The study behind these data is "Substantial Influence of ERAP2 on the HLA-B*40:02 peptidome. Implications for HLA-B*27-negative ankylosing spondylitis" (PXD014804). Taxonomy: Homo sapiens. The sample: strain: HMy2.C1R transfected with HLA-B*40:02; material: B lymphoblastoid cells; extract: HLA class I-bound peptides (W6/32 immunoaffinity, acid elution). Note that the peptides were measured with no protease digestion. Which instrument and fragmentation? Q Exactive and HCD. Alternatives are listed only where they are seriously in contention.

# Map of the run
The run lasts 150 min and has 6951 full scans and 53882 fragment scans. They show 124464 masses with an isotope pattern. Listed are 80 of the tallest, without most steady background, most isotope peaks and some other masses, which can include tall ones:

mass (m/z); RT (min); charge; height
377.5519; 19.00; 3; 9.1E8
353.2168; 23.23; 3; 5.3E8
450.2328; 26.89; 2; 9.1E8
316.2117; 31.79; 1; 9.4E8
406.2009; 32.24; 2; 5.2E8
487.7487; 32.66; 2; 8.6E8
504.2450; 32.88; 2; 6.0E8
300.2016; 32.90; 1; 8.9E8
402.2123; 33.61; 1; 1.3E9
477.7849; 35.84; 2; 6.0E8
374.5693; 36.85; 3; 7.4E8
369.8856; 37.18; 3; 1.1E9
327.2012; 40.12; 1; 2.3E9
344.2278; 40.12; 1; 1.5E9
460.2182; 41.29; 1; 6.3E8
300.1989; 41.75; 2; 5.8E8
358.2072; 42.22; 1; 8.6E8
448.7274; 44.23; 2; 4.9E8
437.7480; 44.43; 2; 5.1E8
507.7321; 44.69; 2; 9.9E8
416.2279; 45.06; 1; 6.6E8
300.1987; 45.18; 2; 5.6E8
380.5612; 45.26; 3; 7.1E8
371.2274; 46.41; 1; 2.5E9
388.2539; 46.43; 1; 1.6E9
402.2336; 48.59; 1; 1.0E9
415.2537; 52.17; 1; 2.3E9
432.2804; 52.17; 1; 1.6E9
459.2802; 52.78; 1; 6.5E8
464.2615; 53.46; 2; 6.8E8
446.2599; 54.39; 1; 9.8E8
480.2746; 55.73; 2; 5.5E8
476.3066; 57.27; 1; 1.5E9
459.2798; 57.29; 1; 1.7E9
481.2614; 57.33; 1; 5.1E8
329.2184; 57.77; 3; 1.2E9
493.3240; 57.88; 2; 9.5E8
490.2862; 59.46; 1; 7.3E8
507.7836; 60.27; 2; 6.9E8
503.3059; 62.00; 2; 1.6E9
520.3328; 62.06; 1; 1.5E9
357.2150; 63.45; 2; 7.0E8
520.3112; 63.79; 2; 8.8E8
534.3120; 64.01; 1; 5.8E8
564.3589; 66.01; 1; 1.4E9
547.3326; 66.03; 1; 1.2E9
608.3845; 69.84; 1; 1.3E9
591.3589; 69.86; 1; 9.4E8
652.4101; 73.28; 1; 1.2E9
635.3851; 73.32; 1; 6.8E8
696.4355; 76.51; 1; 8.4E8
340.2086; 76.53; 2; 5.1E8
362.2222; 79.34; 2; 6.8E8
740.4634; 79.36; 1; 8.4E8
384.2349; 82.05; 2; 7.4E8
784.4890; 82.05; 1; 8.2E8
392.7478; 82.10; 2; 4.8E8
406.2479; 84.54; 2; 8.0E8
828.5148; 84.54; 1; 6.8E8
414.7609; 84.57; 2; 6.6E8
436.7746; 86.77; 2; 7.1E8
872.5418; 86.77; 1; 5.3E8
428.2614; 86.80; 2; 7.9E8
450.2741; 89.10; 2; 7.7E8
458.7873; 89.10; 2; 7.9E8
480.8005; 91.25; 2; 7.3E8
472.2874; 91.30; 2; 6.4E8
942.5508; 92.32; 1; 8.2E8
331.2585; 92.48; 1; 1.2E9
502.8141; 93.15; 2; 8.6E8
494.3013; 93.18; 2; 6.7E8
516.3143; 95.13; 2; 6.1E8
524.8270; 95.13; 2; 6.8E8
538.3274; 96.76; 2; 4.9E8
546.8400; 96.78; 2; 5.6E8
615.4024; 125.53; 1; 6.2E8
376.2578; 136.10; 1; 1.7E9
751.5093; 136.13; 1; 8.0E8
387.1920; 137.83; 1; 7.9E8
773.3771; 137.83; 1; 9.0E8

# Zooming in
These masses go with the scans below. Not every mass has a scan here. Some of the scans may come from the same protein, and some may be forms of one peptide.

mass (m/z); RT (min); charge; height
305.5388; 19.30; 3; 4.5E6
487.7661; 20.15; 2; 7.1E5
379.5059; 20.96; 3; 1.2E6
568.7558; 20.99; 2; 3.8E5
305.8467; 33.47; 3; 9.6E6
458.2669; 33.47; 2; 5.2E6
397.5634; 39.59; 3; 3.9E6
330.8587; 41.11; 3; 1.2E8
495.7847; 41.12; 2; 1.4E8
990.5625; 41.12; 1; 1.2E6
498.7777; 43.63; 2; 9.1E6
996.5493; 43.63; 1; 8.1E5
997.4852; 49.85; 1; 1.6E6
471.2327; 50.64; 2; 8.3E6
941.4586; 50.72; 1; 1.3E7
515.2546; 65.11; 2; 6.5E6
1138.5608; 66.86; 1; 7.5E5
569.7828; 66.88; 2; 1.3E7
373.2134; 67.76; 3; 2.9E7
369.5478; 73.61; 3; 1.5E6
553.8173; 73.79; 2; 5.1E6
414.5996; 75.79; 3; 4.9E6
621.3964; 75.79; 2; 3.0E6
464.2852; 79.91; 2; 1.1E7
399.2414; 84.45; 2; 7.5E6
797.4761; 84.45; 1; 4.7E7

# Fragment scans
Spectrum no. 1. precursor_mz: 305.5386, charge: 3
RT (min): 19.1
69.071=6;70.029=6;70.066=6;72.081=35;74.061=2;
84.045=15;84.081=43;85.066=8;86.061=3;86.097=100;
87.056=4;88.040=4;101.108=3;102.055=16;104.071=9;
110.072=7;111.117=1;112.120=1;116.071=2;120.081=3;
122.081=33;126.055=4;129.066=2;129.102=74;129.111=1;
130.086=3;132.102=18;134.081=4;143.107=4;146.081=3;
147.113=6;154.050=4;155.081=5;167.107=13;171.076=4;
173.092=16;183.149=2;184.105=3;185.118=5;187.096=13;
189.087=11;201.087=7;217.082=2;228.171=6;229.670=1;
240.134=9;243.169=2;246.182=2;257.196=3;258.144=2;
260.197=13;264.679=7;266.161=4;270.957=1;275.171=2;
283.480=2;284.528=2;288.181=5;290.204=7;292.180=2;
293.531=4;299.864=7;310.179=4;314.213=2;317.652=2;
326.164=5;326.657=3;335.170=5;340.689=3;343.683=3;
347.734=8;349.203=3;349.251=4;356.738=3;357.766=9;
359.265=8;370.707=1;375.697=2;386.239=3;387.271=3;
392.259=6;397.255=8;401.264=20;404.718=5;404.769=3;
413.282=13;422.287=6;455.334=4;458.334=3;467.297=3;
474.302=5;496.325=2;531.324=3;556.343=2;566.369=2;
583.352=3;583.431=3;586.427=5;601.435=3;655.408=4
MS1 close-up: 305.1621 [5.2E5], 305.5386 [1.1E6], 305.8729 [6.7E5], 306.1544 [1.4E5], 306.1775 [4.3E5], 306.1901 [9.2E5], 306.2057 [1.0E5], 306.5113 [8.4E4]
Interpretation: AEKKVVKI (about even); AEKKVVIK (about even)
Fragment annotation, taking the likeliest candidate: y1 at 132.102, y2 at 260.197, y3 at 359.265, y4 at 458.334, y4^2 at 229.670, y5 at 586.427, y6^2 at 357.766, y7^2 at 422.287, b2 at 201.087, b5 at 556.343, b6 at 655.408, b7^2 at 392.259, y2-NH3 at 243.169, y6-NH3^2 at 349.251, y7-H2O^2 at 413.282, a2 at 173.092, parent-NH3^3 at 299.864, int EKK at 386.239, int KKVV at 455.334, immonium V at 72.081, immonium E-H2O at 84.045, immonium K-NH3 at 84.081, immonium L/I at 86.097, immonium K at 101.108, immonium E at 102.055

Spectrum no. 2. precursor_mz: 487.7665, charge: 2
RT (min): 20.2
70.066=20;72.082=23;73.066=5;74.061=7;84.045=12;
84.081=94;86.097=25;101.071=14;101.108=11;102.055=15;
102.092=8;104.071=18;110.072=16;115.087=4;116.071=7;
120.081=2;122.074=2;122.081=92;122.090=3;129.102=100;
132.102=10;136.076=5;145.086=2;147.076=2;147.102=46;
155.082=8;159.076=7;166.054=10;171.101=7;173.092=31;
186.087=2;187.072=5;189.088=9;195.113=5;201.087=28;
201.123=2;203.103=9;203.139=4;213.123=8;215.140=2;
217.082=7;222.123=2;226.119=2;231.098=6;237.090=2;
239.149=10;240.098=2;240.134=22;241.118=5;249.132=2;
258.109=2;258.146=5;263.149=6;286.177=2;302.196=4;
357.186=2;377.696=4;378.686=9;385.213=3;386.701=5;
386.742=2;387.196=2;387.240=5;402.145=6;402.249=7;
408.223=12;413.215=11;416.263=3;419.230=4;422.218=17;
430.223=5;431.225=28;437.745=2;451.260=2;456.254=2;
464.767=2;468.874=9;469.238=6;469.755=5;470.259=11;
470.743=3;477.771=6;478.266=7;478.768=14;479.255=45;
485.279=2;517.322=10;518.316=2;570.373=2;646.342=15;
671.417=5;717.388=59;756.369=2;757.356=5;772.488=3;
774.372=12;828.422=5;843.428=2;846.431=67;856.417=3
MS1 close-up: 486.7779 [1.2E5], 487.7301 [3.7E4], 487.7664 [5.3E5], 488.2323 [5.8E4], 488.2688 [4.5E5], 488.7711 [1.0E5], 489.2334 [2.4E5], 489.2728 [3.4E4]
Interpretation: KEAETQRL (almost certain)
Fragment annotation: y1 at 132.102, y3 at 416.263, y5 at 646.342, y6 at 717.388, y7 at 846.431, b2 at 258.146, b7 at 843.428, b7^2 at 422.218, y7-H2O at 828.422, b2-H2O at 240.134, b2-NH3 at 241.118, b7-H2O^2 at 413.215, a1 at 101.108, parent-H2O^2 at 478.768, parent-NH3^2 at 479.255, immonium T at 74.061, immonium E-H2O at 84.045, immonium K-NH3 at 84.081, immonium L/I at 86.097, immonium Q at 101.071, immonium E at 102.055

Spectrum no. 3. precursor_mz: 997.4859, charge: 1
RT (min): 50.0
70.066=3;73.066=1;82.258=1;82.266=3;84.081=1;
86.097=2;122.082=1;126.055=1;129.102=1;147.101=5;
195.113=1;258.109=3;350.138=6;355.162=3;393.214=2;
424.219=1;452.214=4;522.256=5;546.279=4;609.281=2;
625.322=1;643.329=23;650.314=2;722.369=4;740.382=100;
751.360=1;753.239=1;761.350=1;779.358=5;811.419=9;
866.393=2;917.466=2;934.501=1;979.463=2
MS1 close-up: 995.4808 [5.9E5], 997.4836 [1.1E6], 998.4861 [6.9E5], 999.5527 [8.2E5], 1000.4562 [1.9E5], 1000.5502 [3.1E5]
Interpretation: GEAPPPTESL (almost certain)
Fragment annotation: y5 at 546.279, y6 at 643.329, y7 at 740.382, y8 at 811.419, b3 at 258.109, b4 at 355.162, b5 at 452.214, b7 at 650.314, b8 at 779.358, b9 at 866.393, y6-H2O at 625.322, y7-H2O at 722.369, b8-H2O at 761.350, a5 at 424.219, a8 at 751.360, int PP at 195.113, int PPPT at 393.214, int PPPTE at 522.256, immonium P at 70.066, immonium L/I at 86.097

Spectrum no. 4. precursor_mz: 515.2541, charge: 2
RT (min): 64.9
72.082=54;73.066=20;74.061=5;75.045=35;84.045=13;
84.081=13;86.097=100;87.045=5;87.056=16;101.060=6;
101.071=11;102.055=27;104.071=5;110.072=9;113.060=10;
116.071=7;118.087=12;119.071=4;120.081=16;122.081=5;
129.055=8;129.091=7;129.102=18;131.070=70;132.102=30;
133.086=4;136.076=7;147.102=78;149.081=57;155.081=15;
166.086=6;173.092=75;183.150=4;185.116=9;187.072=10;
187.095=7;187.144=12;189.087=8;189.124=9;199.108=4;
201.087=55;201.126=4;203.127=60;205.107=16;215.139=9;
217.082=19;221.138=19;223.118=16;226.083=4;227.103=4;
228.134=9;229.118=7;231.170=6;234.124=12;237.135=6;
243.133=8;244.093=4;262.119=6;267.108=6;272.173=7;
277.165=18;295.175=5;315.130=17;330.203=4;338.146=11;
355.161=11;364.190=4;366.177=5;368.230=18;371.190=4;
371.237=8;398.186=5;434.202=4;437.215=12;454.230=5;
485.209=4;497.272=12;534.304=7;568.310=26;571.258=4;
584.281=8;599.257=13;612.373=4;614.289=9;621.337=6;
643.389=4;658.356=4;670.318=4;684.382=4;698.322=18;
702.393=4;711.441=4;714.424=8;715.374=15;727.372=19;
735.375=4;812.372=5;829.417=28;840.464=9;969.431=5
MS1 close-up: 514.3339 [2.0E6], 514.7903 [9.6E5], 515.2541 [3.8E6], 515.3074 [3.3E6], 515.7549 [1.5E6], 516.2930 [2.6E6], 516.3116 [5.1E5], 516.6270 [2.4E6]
Interpretation: AENFAEHVL (almost certain)
Fragment annotation: y1 at 132.102, y2 at 231.170, y3 at 368.230, y4 at 497.272, y5 at 568.310, y6 at 715.374, y7 at 829.417, b2 at 201.087, b3 at 315.130, a2 at 173.092, int AEH at 338.146, int EHV at 366.177, int AEHV at 437.215, immonium V at 72.082, immonium E-H2O at 84.045, immonium L/I at 86.097, immonium N at 87.056, immonium E at 102.055, immonium H at 110.072, immonium F at 120.081

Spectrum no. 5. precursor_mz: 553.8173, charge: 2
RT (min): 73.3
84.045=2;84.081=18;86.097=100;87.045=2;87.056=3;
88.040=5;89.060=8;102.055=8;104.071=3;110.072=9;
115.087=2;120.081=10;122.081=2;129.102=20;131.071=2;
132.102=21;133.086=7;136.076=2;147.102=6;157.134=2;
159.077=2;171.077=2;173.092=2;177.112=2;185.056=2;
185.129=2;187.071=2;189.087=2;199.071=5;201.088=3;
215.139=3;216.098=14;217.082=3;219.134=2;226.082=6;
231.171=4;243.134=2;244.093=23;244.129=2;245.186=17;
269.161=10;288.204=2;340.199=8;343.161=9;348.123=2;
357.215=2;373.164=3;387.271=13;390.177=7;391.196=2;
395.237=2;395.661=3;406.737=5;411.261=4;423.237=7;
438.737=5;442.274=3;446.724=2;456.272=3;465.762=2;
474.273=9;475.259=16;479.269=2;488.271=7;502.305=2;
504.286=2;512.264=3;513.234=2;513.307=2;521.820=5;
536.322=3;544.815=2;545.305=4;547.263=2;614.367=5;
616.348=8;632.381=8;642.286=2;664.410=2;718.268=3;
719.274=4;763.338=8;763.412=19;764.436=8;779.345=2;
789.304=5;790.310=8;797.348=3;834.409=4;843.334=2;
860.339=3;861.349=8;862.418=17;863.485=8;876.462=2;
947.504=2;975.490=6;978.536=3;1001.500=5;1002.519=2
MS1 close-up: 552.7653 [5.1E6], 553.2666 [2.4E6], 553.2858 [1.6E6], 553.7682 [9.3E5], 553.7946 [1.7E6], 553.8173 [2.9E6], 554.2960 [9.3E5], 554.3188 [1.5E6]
Interpretation: KDFKIPM[+15.9949]VL (almost certain)
Fragment annotation: y1 at 132.102, y2 at 231.171, y4 at 475.259, y8 at 978.536, b2 at 244.129, b3 at 391.196, b5 at 632.381, b7 at 876.462, b7^2 at 438.737, b8^2 at 488.271, y4-CH4SO at 411.261, b5-H2O at 614.367, b8-H2O^2 at 479.269, parent-CH4SO^2 at 521.820, parent-H2O^2 at 544.815, parent-NH3^2 at 545.305, immonium K-NH3 at 84.081, immonium L/I at 86.097, immonium D at 88.040, immonium F at 120.081

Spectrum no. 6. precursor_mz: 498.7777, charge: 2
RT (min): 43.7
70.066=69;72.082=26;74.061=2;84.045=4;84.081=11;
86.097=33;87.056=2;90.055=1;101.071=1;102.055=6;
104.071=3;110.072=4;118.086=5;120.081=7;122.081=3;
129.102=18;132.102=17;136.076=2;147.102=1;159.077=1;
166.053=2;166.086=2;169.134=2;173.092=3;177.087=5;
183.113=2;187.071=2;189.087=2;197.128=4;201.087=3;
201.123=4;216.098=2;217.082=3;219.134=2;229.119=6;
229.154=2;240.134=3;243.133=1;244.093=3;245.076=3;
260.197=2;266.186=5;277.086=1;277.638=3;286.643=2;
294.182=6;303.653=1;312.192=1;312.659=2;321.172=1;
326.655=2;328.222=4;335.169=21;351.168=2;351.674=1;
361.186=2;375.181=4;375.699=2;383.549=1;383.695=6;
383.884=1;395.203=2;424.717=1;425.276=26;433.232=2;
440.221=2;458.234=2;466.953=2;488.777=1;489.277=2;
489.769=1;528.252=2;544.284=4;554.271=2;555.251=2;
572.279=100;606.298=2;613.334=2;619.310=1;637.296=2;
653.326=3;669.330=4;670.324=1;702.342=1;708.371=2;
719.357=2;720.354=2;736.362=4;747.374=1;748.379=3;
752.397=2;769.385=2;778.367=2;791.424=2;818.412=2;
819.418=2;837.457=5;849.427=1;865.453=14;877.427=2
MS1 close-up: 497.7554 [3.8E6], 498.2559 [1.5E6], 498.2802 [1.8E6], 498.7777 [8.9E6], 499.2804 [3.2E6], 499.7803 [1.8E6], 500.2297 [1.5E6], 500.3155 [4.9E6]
Interpretation: REATNPPVI (almost certain)
Fragment annotation: y1 at 132.102, y3 at 328.222, y4 at 425.276, b4 at 458.234, b5 at 572.279, b5^2 at 286.643, b6 at 669.330, b6^2 at 335.169, b7^2 at 383.695, b8 at 865.453, b8^2 at 433.232, b4-H2O at 440.221, b5-H2O at 554.271, b5-NH3 at 555.251, b5-H2O^2 at 277.638, b6-NH3^2 at 326.655, b7-H2O at 748.379, b7-NH3^2 at 375.181, b8-NH3^2 at 424.717, a5 at 544.284, a8 at 837.457, parent-H2O^2 at 489.769, int PV-CO at 169.134, int AT at 173.092, int PV at 197.128, int EA at 201.087, int TN at 216.098, int PPV at 294.182, immonium P at 70.066, immonium V at 72.082, immonium T at 74.061, immonium E-H2O at 84.045, immonium L/I at 86.097, immonium N at 87.056, immonium E at 102.055

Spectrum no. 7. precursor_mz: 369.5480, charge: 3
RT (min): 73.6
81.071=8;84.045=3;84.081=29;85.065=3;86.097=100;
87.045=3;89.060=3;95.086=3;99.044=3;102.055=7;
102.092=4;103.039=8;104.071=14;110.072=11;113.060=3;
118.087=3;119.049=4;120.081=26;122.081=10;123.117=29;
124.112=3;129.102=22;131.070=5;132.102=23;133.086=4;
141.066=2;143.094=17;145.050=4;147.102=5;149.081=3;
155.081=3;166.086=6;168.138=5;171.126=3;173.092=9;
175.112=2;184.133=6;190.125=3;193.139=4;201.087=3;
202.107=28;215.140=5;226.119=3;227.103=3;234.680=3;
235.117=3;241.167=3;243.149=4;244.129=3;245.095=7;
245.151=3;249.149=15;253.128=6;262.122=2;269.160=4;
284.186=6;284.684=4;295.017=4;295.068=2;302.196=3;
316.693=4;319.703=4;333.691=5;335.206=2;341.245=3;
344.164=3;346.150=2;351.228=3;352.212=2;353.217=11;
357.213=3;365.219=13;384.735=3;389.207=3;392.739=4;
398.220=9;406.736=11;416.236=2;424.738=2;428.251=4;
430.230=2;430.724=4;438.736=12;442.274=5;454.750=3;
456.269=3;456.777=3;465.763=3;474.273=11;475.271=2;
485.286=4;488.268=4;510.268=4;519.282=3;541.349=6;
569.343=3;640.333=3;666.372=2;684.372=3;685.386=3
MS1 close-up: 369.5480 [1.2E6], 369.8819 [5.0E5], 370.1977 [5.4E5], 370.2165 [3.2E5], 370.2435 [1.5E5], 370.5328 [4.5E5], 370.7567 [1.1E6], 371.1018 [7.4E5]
The same neutral mass as scan 5, in a different charge state and at about the same time. Shared peaks include scan 5's b2, b7^2, b8^2 and y1.
Interpretation: KDFKIPM[+15.9949]VL (almost certain)
Fragment annotation: y1 at 132.102, b2 at 244.129, b5^2 at 316.693, b6^2 at 365.219, b7^2 at 438.736, b8^2 at 488.268, b2-H2O at 226.119, b2-NH3 at 227.103, int PM[+15.9949]V at 344.164, immonium K-NH3 at 84.081, immonium L/I at 86.097, immonium F at 120.081

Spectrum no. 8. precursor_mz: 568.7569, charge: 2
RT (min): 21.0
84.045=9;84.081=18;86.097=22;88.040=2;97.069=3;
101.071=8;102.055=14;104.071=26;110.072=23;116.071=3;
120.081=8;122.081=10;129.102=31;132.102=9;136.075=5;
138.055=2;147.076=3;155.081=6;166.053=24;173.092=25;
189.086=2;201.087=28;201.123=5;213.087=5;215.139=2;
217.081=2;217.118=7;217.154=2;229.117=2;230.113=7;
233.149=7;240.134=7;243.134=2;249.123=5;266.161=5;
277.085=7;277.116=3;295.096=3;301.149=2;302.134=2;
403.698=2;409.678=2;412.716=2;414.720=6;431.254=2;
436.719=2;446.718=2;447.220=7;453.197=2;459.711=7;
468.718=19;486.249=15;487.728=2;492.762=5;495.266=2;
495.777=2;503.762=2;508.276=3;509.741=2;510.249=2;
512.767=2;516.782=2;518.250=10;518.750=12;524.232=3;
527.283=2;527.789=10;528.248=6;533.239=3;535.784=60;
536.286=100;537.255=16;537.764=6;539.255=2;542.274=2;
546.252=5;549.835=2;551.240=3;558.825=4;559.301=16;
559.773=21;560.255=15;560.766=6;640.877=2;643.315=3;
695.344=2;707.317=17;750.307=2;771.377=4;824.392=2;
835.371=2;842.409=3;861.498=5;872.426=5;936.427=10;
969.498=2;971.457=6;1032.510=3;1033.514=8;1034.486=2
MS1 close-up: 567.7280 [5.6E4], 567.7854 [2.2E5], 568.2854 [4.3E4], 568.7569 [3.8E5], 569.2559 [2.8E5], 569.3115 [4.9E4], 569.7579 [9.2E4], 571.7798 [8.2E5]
Interpretation: AETQHKFEM[+15.9949] (almost certain)
Fragment annotation: y1 at 166.053, y2 at 295.096, y5 at 707.317, y6 at 835.371, y7 at 936.427, y7^2 at 468.718, y8^2 at 533.239, b2 at 201.087, b3 at 302.134, b6 at 695.344, b7 at 842.409, b8 at 971.457, y2-H2O at 277.085, y4-NH3^2 at 277.116, y5-CH4SO at 643.315, y6-CH4SO at 771.377, y6-NH3^2 at 409.678, y7-CH4SO at 872.426, y7-CH4SO^2 at 436.719, y7-H2O^2 at 459.711, y8-H2O^2 at 524.232, b7-H2O at 824.392, a2 at 173.092, int TQHK at 495.266, int HKFE at 542.274, immonium E-H2O at 84.045, immonium K-NH3 at 84.081, immonium Q at 101.071, immonium E at 102.055, immonium H at 110.072, immonium F at 120.081

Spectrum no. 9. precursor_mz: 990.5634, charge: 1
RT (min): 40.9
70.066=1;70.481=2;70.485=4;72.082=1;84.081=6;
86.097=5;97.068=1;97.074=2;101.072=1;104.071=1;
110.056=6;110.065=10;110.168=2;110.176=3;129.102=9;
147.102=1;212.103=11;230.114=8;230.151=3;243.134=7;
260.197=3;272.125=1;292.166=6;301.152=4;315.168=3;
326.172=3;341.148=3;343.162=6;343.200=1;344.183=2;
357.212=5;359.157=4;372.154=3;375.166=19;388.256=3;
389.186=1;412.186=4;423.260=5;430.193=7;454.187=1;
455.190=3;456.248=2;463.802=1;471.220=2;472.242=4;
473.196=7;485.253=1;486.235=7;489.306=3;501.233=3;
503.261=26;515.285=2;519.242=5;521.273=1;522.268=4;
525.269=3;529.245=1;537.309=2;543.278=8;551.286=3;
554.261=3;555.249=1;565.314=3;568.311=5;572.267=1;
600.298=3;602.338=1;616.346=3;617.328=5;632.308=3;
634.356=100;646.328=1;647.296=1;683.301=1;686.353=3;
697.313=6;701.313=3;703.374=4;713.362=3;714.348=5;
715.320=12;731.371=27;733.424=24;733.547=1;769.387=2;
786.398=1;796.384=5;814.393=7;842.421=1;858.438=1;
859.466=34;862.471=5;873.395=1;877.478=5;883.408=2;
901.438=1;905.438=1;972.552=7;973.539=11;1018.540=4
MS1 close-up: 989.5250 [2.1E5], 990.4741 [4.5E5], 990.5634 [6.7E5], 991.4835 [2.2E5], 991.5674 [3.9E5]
Interpretation: KEVPNYKL (almost certain)
Fragment annotation: y2 at 260.197, y3 at 423.260, y4 at 537.309, y5 at 634.356, y6 at 733.424, y7 at 862.471, b3 at 357.212, b5 at 568.311, b6 at 731.371, b7 at 859.466, y5-NH3 at 617.328, b5-NH3 at 551.286, b6-H2O at 713.362, b6-NH3 at 714.348, a2 at 230.151, a6 at 703.374, parent-H2O at 972.552, parent-NH3 at 973.539, int PN at 212.103, int YK at 292.166, int EVP at 326.172, int PNY at 375.166, int PNYK at 503.261, immonium P at 70.066, immonium V at 72.082, immonium K-NH3 at 84.081, immonium L/I at 86.097

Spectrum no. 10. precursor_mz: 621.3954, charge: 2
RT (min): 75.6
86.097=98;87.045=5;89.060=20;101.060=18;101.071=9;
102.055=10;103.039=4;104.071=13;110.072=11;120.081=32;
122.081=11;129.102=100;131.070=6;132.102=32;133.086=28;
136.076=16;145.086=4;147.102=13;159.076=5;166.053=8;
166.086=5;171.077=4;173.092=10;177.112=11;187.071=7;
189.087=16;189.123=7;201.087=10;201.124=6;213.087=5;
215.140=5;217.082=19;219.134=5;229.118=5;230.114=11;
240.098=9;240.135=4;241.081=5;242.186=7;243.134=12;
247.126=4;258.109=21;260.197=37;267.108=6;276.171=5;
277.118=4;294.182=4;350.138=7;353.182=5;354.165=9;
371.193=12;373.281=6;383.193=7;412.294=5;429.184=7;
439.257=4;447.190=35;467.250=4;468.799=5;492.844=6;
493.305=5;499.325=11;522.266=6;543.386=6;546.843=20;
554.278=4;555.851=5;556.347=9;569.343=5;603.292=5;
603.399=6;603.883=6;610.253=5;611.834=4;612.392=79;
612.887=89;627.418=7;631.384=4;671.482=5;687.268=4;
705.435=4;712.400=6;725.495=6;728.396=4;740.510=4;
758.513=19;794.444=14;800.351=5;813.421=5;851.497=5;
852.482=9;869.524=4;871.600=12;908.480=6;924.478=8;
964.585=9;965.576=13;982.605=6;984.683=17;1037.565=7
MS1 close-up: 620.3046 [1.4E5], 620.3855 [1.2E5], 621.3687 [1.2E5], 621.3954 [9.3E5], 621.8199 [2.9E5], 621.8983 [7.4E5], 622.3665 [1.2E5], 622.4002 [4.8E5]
Interpretation: QELLSKGLIKL (almost certain)
Fragment annotation: y1 at 132.102, y2 at 260.197, y3 at 373.281, y5 at 543.386, y6 at 671.482, y7 at 758.513, y8 at 871.600, y9 at 984.683, y9^2 at 492.844, b2 at 258.109, b3 at 371.193, b10^2 at 555.851, y2-H2O at 242.186, y7-H2O at 740.510, b2-H2O at 240.098, b2-NH3 at 241.081, b3-H2O at 353.182, b3-NH3 at 354.165, b4-NH3 at 467.250, b5-NH3 at 554.278, b8-H2O at 851.497, b8-NH3 at 852.482, b9-H2O at 964.585, b9-NH3 at 965.576, b10-H2O^2 at 546.843, a1 at 101.071, a2 at 230.114, parent-H2O^2 at 612.392, parent-NH3^2 at 612.887, int LS at 201.124, int EL-CO at 215.140, int EL at 243.134, int KGLI at 412.294, immonium L/I at 86.097, immonium E at 102.055

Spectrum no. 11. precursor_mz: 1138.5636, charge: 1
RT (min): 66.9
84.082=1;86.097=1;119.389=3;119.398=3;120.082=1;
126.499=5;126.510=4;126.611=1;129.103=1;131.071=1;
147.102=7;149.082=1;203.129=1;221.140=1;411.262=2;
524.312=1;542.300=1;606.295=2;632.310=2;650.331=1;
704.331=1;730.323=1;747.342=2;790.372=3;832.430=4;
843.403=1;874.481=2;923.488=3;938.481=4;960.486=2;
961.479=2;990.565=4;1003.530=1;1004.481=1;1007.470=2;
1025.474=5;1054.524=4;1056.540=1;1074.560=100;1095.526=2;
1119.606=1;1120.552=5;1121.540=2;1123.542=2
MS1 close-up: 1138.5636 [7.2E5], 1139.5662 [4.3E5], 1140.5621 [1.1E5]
Interpretation: AEFQRDIM[+15.9949]L (highly likely)
Fragment annotation: y7 at 938.481, b5 at 632.310, b6 at 747.342, b8 at 1007.470, y7-CH4SO at 874.481, b6-NH3 at 730.323, b7-NH3 at 843.403, parent-CH4SO at 1074.560, parent-H2O at 1120.552, parent-NH3 at 1121.540, immonium L/I at 86.097, immonium F at 120.082

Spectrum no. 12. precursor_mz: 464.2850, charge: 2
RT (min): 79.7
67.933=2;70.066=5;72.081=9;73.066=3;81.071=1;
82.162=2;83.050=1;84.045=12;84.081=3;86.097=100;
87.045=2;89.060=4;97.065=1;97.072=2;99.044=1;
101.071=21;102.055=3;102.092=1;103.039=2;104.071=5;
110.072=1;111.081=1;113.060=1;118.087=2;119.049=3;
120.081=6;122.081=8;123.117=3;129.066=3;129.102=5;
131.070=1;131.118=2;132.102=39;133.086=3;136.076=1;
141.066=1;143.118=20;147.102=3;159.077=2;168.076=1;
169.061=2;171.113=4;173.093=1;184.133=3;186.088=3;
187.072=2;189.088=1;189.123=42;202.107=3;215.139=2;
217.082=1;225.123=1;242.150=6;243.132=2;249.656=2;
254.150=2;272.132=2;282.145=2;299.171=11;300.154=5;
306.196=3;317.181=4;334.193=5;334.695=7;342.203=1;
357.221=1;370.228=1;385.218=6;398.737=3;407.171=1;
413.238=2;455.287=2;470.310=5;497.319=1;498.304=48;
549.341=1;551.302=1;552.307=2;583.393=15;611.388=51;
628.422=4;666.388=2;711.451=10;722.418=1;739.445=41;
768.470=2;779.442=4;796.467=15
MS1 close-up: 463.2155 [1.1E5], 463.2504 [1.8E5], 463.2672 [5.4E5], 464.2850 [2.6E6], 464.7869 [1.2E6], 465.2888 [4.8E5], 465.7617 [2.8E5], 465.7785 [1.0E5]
Interpretation: LRDLIQGL (about even); RDILLQGL (about even)
Fragment annotation, taking the likeliest candidate: y1 at 132.102, y2 at 189.123, y3 at 317.181, b3 at 385.218, b4 at 498.304, b4^2 at 249.656, b5 at 611.388, b5^2 at 306.196, b6 at 739.445, b6^2 at 370.228, b7 at 796.467, b7^2 at 398.737, y2-H2O at 171.113, y3-H2O at 299.171, y3-NH3 at 300.154, y4-NH3 at 413.238, b6-NH3 at 722.418, b7-NH3 at 779.442, a3 at 357.221, a4 at 470.310, a5 at 583.393, a6 at 711.451, a7 at 768.470, int QG at 186.088, int IQ at 242.150, int DLI at 342.203, immonium Q-NH3 at 84.045, immonium L/I at 86.097, immonium Q at 101.071

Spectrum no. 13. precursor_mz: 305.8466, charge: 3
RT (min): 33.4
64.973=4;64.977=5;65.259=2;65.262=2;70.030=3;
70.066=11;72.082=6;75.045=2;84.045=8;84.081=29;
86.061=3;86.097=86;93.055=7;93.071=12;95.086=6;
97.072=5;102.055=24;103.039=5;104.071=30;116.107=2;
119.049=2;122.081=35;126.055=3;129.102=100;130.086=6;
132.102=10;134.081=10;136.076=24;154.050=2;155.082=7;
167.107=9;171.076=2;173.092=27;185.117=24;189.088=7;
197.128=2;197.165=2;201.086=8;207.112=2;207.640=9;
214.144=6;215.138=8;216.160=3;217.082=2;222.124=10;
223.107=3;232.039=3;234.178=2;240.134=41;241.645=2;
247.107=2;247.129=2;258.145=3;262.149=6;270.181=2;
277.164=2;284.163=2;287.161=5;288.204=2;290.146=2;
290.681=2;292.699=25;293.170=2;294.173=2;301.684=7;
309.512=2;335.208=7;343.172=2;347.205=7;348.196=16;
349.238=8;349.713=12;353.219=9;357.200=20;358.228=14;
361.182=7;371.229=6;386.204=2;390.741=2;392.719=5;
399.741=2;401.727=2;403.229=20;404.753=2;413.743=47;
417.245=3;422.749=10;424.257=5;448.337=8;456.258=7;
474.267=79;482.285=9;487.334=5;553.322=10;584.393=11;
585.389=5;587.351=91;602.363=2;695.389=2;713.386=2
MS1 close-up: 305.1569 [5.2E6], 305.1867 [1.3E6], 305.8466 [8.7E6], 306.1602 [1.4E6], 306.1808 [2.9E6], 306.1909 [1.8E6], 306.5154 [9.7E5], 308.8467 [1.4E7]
Interpretation: AEKLARDL (almost certain)
Fragment annotation: y1 at 132.102, y2 at 247.129, y3 at 403.229, y4 at 474.267, y5 at 587.351, y6^2 at 358.228, y7^2 at 422.749, b2 at 201.086, b6^2 at 335.208, b7^2 at 392.719, y3-NH3 at 386.204, y4-H2O at 456.258, y6-NH3^2 at 349.713, y7-H2O^2 at 413.743, b4-H2O at 424.257, a2 at 173.092, int ARD at 343.172, int EKL-H2O at 353.219, int EKL at 371.229, immonium E-H2O at 84.045, immonium K-NH3 at 84.081, immonium L/I at 86.097, immonium E at 102.055

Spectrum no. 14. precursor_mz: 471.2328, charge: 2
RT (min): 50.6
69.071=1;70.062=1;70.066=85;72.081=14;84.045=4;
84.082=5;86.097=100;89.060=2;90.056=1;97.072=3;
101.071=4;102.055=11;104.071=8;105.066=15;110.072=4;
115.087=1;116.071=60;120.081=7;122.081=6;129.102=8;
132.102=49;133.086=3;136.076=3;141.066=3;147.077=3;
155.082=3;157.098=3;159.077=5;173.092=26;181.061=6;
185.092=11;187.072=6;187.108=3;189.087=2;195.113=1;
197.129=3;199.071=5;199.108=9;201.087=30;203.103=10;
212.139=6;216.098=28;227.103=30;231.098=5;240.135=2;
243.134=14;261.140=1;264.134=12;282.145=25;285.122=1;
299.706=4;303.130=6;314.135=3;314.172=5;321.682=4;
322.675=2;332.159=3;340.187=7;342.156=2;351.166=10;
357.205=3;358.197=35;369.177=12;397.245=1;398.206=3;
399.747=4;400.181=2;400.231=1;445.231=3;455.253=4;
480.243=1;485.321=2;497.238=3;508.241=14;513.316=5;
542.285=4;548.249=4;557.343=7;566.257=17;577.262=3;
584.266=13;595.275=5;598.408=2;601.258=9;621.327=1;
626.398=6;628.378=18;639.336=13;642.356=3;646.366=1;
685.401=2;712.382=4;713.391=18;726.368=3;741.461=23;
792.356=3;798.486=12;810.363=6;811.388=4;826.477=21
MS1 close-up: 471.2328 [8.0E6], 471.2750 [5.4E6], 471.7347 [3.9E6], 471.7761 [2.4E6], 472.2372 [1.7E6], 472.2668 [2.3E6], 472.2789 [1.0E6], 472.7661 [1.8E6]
Interpretation: SQSPPSPEL (almost certain)
Fragment annotation: y1 at 132.102, y3 at 358.197, y4 at 445.231, y5 at 542.285, y6 at 639.336, y7 at 726.368, b2 at 216.098, b3 at 303.130, b4 at 400.181, b5 at 497.238, b6 at 584.266, b8 at 810.363, y2-H2O at 243.134, y3-H2O at 340.187, y6-H2O at 621.327, b2-NH3 at 199.071, b3-H2O at 285.122, b6-H2O at 566.257, b8-H2O at 792.356, int SP-CO at 157.098, int SP at 185.092, int PP at 195.113, int PE-CO at 199.108, int PE at 227.103, int SPP-H2O at 264.134, int SPP at 282.145, int SPE at 314.135, int SPPS at 369.177, int PPSPE at 508.241, immonium P at 70.066, immonium E-H2O at 84.045, immonium L/I at 86.097, immonium Q at 101.071, immonium E at 102.055

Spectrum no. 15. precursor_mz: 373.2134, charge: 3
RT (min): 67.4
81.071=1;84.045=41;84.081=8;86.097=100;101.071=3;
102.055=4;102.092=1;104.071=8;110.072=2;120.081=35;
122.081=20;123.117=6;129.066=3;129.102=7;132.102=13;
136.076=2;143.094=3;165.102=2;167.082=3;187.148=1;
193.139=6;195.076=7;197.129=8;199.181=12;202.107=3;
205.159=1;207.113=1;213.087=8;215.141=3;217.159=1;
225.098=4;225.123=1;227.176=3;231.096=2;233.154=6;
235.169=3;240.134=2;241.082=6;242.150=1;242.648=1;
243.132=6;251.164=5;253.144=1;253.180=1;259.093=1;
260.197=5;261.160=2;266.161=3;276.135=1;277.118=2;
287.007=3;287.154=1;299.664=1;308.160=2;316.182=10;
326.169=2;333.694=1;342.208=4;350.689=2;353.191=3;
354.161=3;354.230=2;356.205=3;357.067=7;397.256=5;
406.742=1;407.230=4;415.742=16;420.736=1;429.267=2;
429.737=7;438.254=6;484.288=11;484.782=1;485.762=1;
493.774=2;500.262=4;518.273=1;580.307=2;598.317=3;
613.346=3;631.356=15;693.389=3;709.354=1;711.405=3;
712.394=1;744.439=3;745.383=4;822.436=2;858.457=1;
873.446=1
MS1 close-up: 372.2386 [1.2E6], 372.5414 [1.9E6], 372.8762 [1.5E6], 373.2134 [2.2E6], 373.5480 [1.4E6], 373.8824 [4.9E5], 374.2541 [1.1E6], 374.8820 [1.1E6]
Interpretation: none found

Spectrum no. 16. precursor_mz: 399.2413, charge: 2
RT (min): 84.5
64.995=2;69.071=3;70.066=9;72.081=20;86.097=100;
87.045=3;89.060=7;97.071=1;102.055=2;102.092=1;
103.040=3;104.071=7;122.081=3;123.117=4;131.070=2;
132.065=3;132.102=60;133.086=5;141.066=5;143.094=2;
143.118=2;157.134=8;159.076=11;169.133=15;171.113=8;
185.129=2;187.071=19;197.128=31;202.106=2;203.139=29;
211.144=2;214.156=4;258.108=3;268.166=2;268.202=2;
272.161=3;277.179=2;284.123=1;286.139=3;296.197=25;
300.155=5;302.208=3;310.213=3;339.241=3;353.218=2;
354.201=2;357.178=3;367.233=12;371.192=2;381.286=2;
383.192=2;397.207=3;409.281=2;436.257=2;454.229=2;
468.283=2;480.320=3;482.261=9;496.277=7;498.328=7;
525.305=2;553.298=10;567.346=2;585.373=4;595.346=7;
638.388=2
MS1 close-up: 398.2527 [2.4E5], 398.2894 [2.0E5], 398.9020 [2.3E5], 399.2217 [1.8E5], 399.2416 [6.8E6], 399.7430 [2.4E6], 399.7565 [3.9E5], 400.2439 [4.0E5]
Interpretation: GEIPVVAI (almost certain)
Fragment annotation: y1 at 132.102, y2 at 203.139, y3 at 302.208, y5 at 498.328, b2 at 187.071, b3 at 300.155, b4 at 397.207, b5 at 496.277, b6 at 595.346, y2-H2O at 185.129, a2 at 159.076, a3 at 272.161, a5 at 468.283, a6 at 567.346, int VA-CO at 143.118, int PV-CO at 169.133, int VA at 171.113, int PV at 197.128, int IP at 211.144, int PVV at 296.197, int IPV at 310.213, int PVVA at 367.233, int IPVV at 409.281, immonium P at 70.066, immonium V at 72.081, immonium L/I at 86.097, immonium E at 102.055

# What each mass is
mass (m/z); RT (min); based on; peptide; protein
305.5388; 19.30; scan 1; AEKKVVKI (uncertain); SARNP, if the peptide is right
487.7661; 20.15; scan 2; KEAETQRL; HEATR3
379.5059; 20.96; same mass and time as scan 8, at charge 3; AETQHKFEM[+15.9949]; BRD8
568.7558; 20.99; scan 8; AETQHKFEM[+15.9949]; BRD8
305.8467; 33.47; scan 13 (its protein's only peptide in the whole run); AEKLARDL; CDC42 (rests on one peptide)
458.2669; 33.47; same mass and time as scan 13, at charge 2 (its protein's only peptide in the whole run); AEKLARDL; CDC42 (rests on one peptide)
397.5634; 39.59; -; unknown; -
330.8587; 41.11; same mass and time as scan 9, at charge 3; KEVPNYKL; RPS25
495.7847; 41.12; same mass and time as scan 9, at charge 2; KEVPNYKL; RPS25
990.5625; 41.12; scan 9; KEVPNYKL; RPS25
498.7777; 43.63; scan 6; REATNPPVI; PDIA3
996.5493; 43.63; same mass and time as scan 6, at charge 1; REATNPPVI; PDIA3
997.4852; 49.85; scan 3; GEAPPPTESL; TSPYL2
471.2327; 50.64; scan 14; SQSPPSPEL; HSPH1
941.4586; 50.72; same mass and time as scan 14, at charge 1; SQSPPSPEL; HSPH1
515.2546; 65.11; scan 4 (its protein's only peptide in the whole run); AENFAEHVL; BCS1L (rests on one peptide)
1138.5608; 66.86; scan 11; AEFQRDIM[+15.9949]L; BRD8
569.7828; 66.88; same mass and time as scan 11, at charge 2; AEFQRDIM[+15.9949]L; BRD8
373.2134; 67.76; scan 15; unknown; -
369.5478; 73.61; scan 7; KDFKIPM[+15.9949]VL; EXOC5
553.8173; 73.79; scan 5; KDFKIPM[+15.9949]VL; EXOC5
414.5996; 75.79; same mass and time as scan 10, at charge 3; QELLSKGLIKL; RPS25
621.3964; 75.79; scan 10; QELLSKGLIKL; RPS25
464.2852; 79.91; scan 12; LRDLIQGL (only a guess); -
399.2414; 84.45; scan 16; GEIPVVAI; PDIA3
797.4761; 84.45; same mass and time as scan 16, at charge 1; GEIPVVAI; PDIA3

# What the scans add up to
- Scans 6 and 16: 2 peptides of Protein disulfide-isomerase A3 (PDIA3, P30101). These scans cover residues 321-328 and 482-490 of its 505 residues.
- Scans 8 and 11: 2 peptides of Bromodomain-containing protein 8 (BRD8, Q9H0E9). These scans cover residues 599-607 and 770-778 of its 1235 residues.
- Scans 9 and 10: 2 peptides of Small ribosomal subunit protein eS25 (RPS25, P62851). These scans cover residues 60-67 and 89-99 of its 125 residues.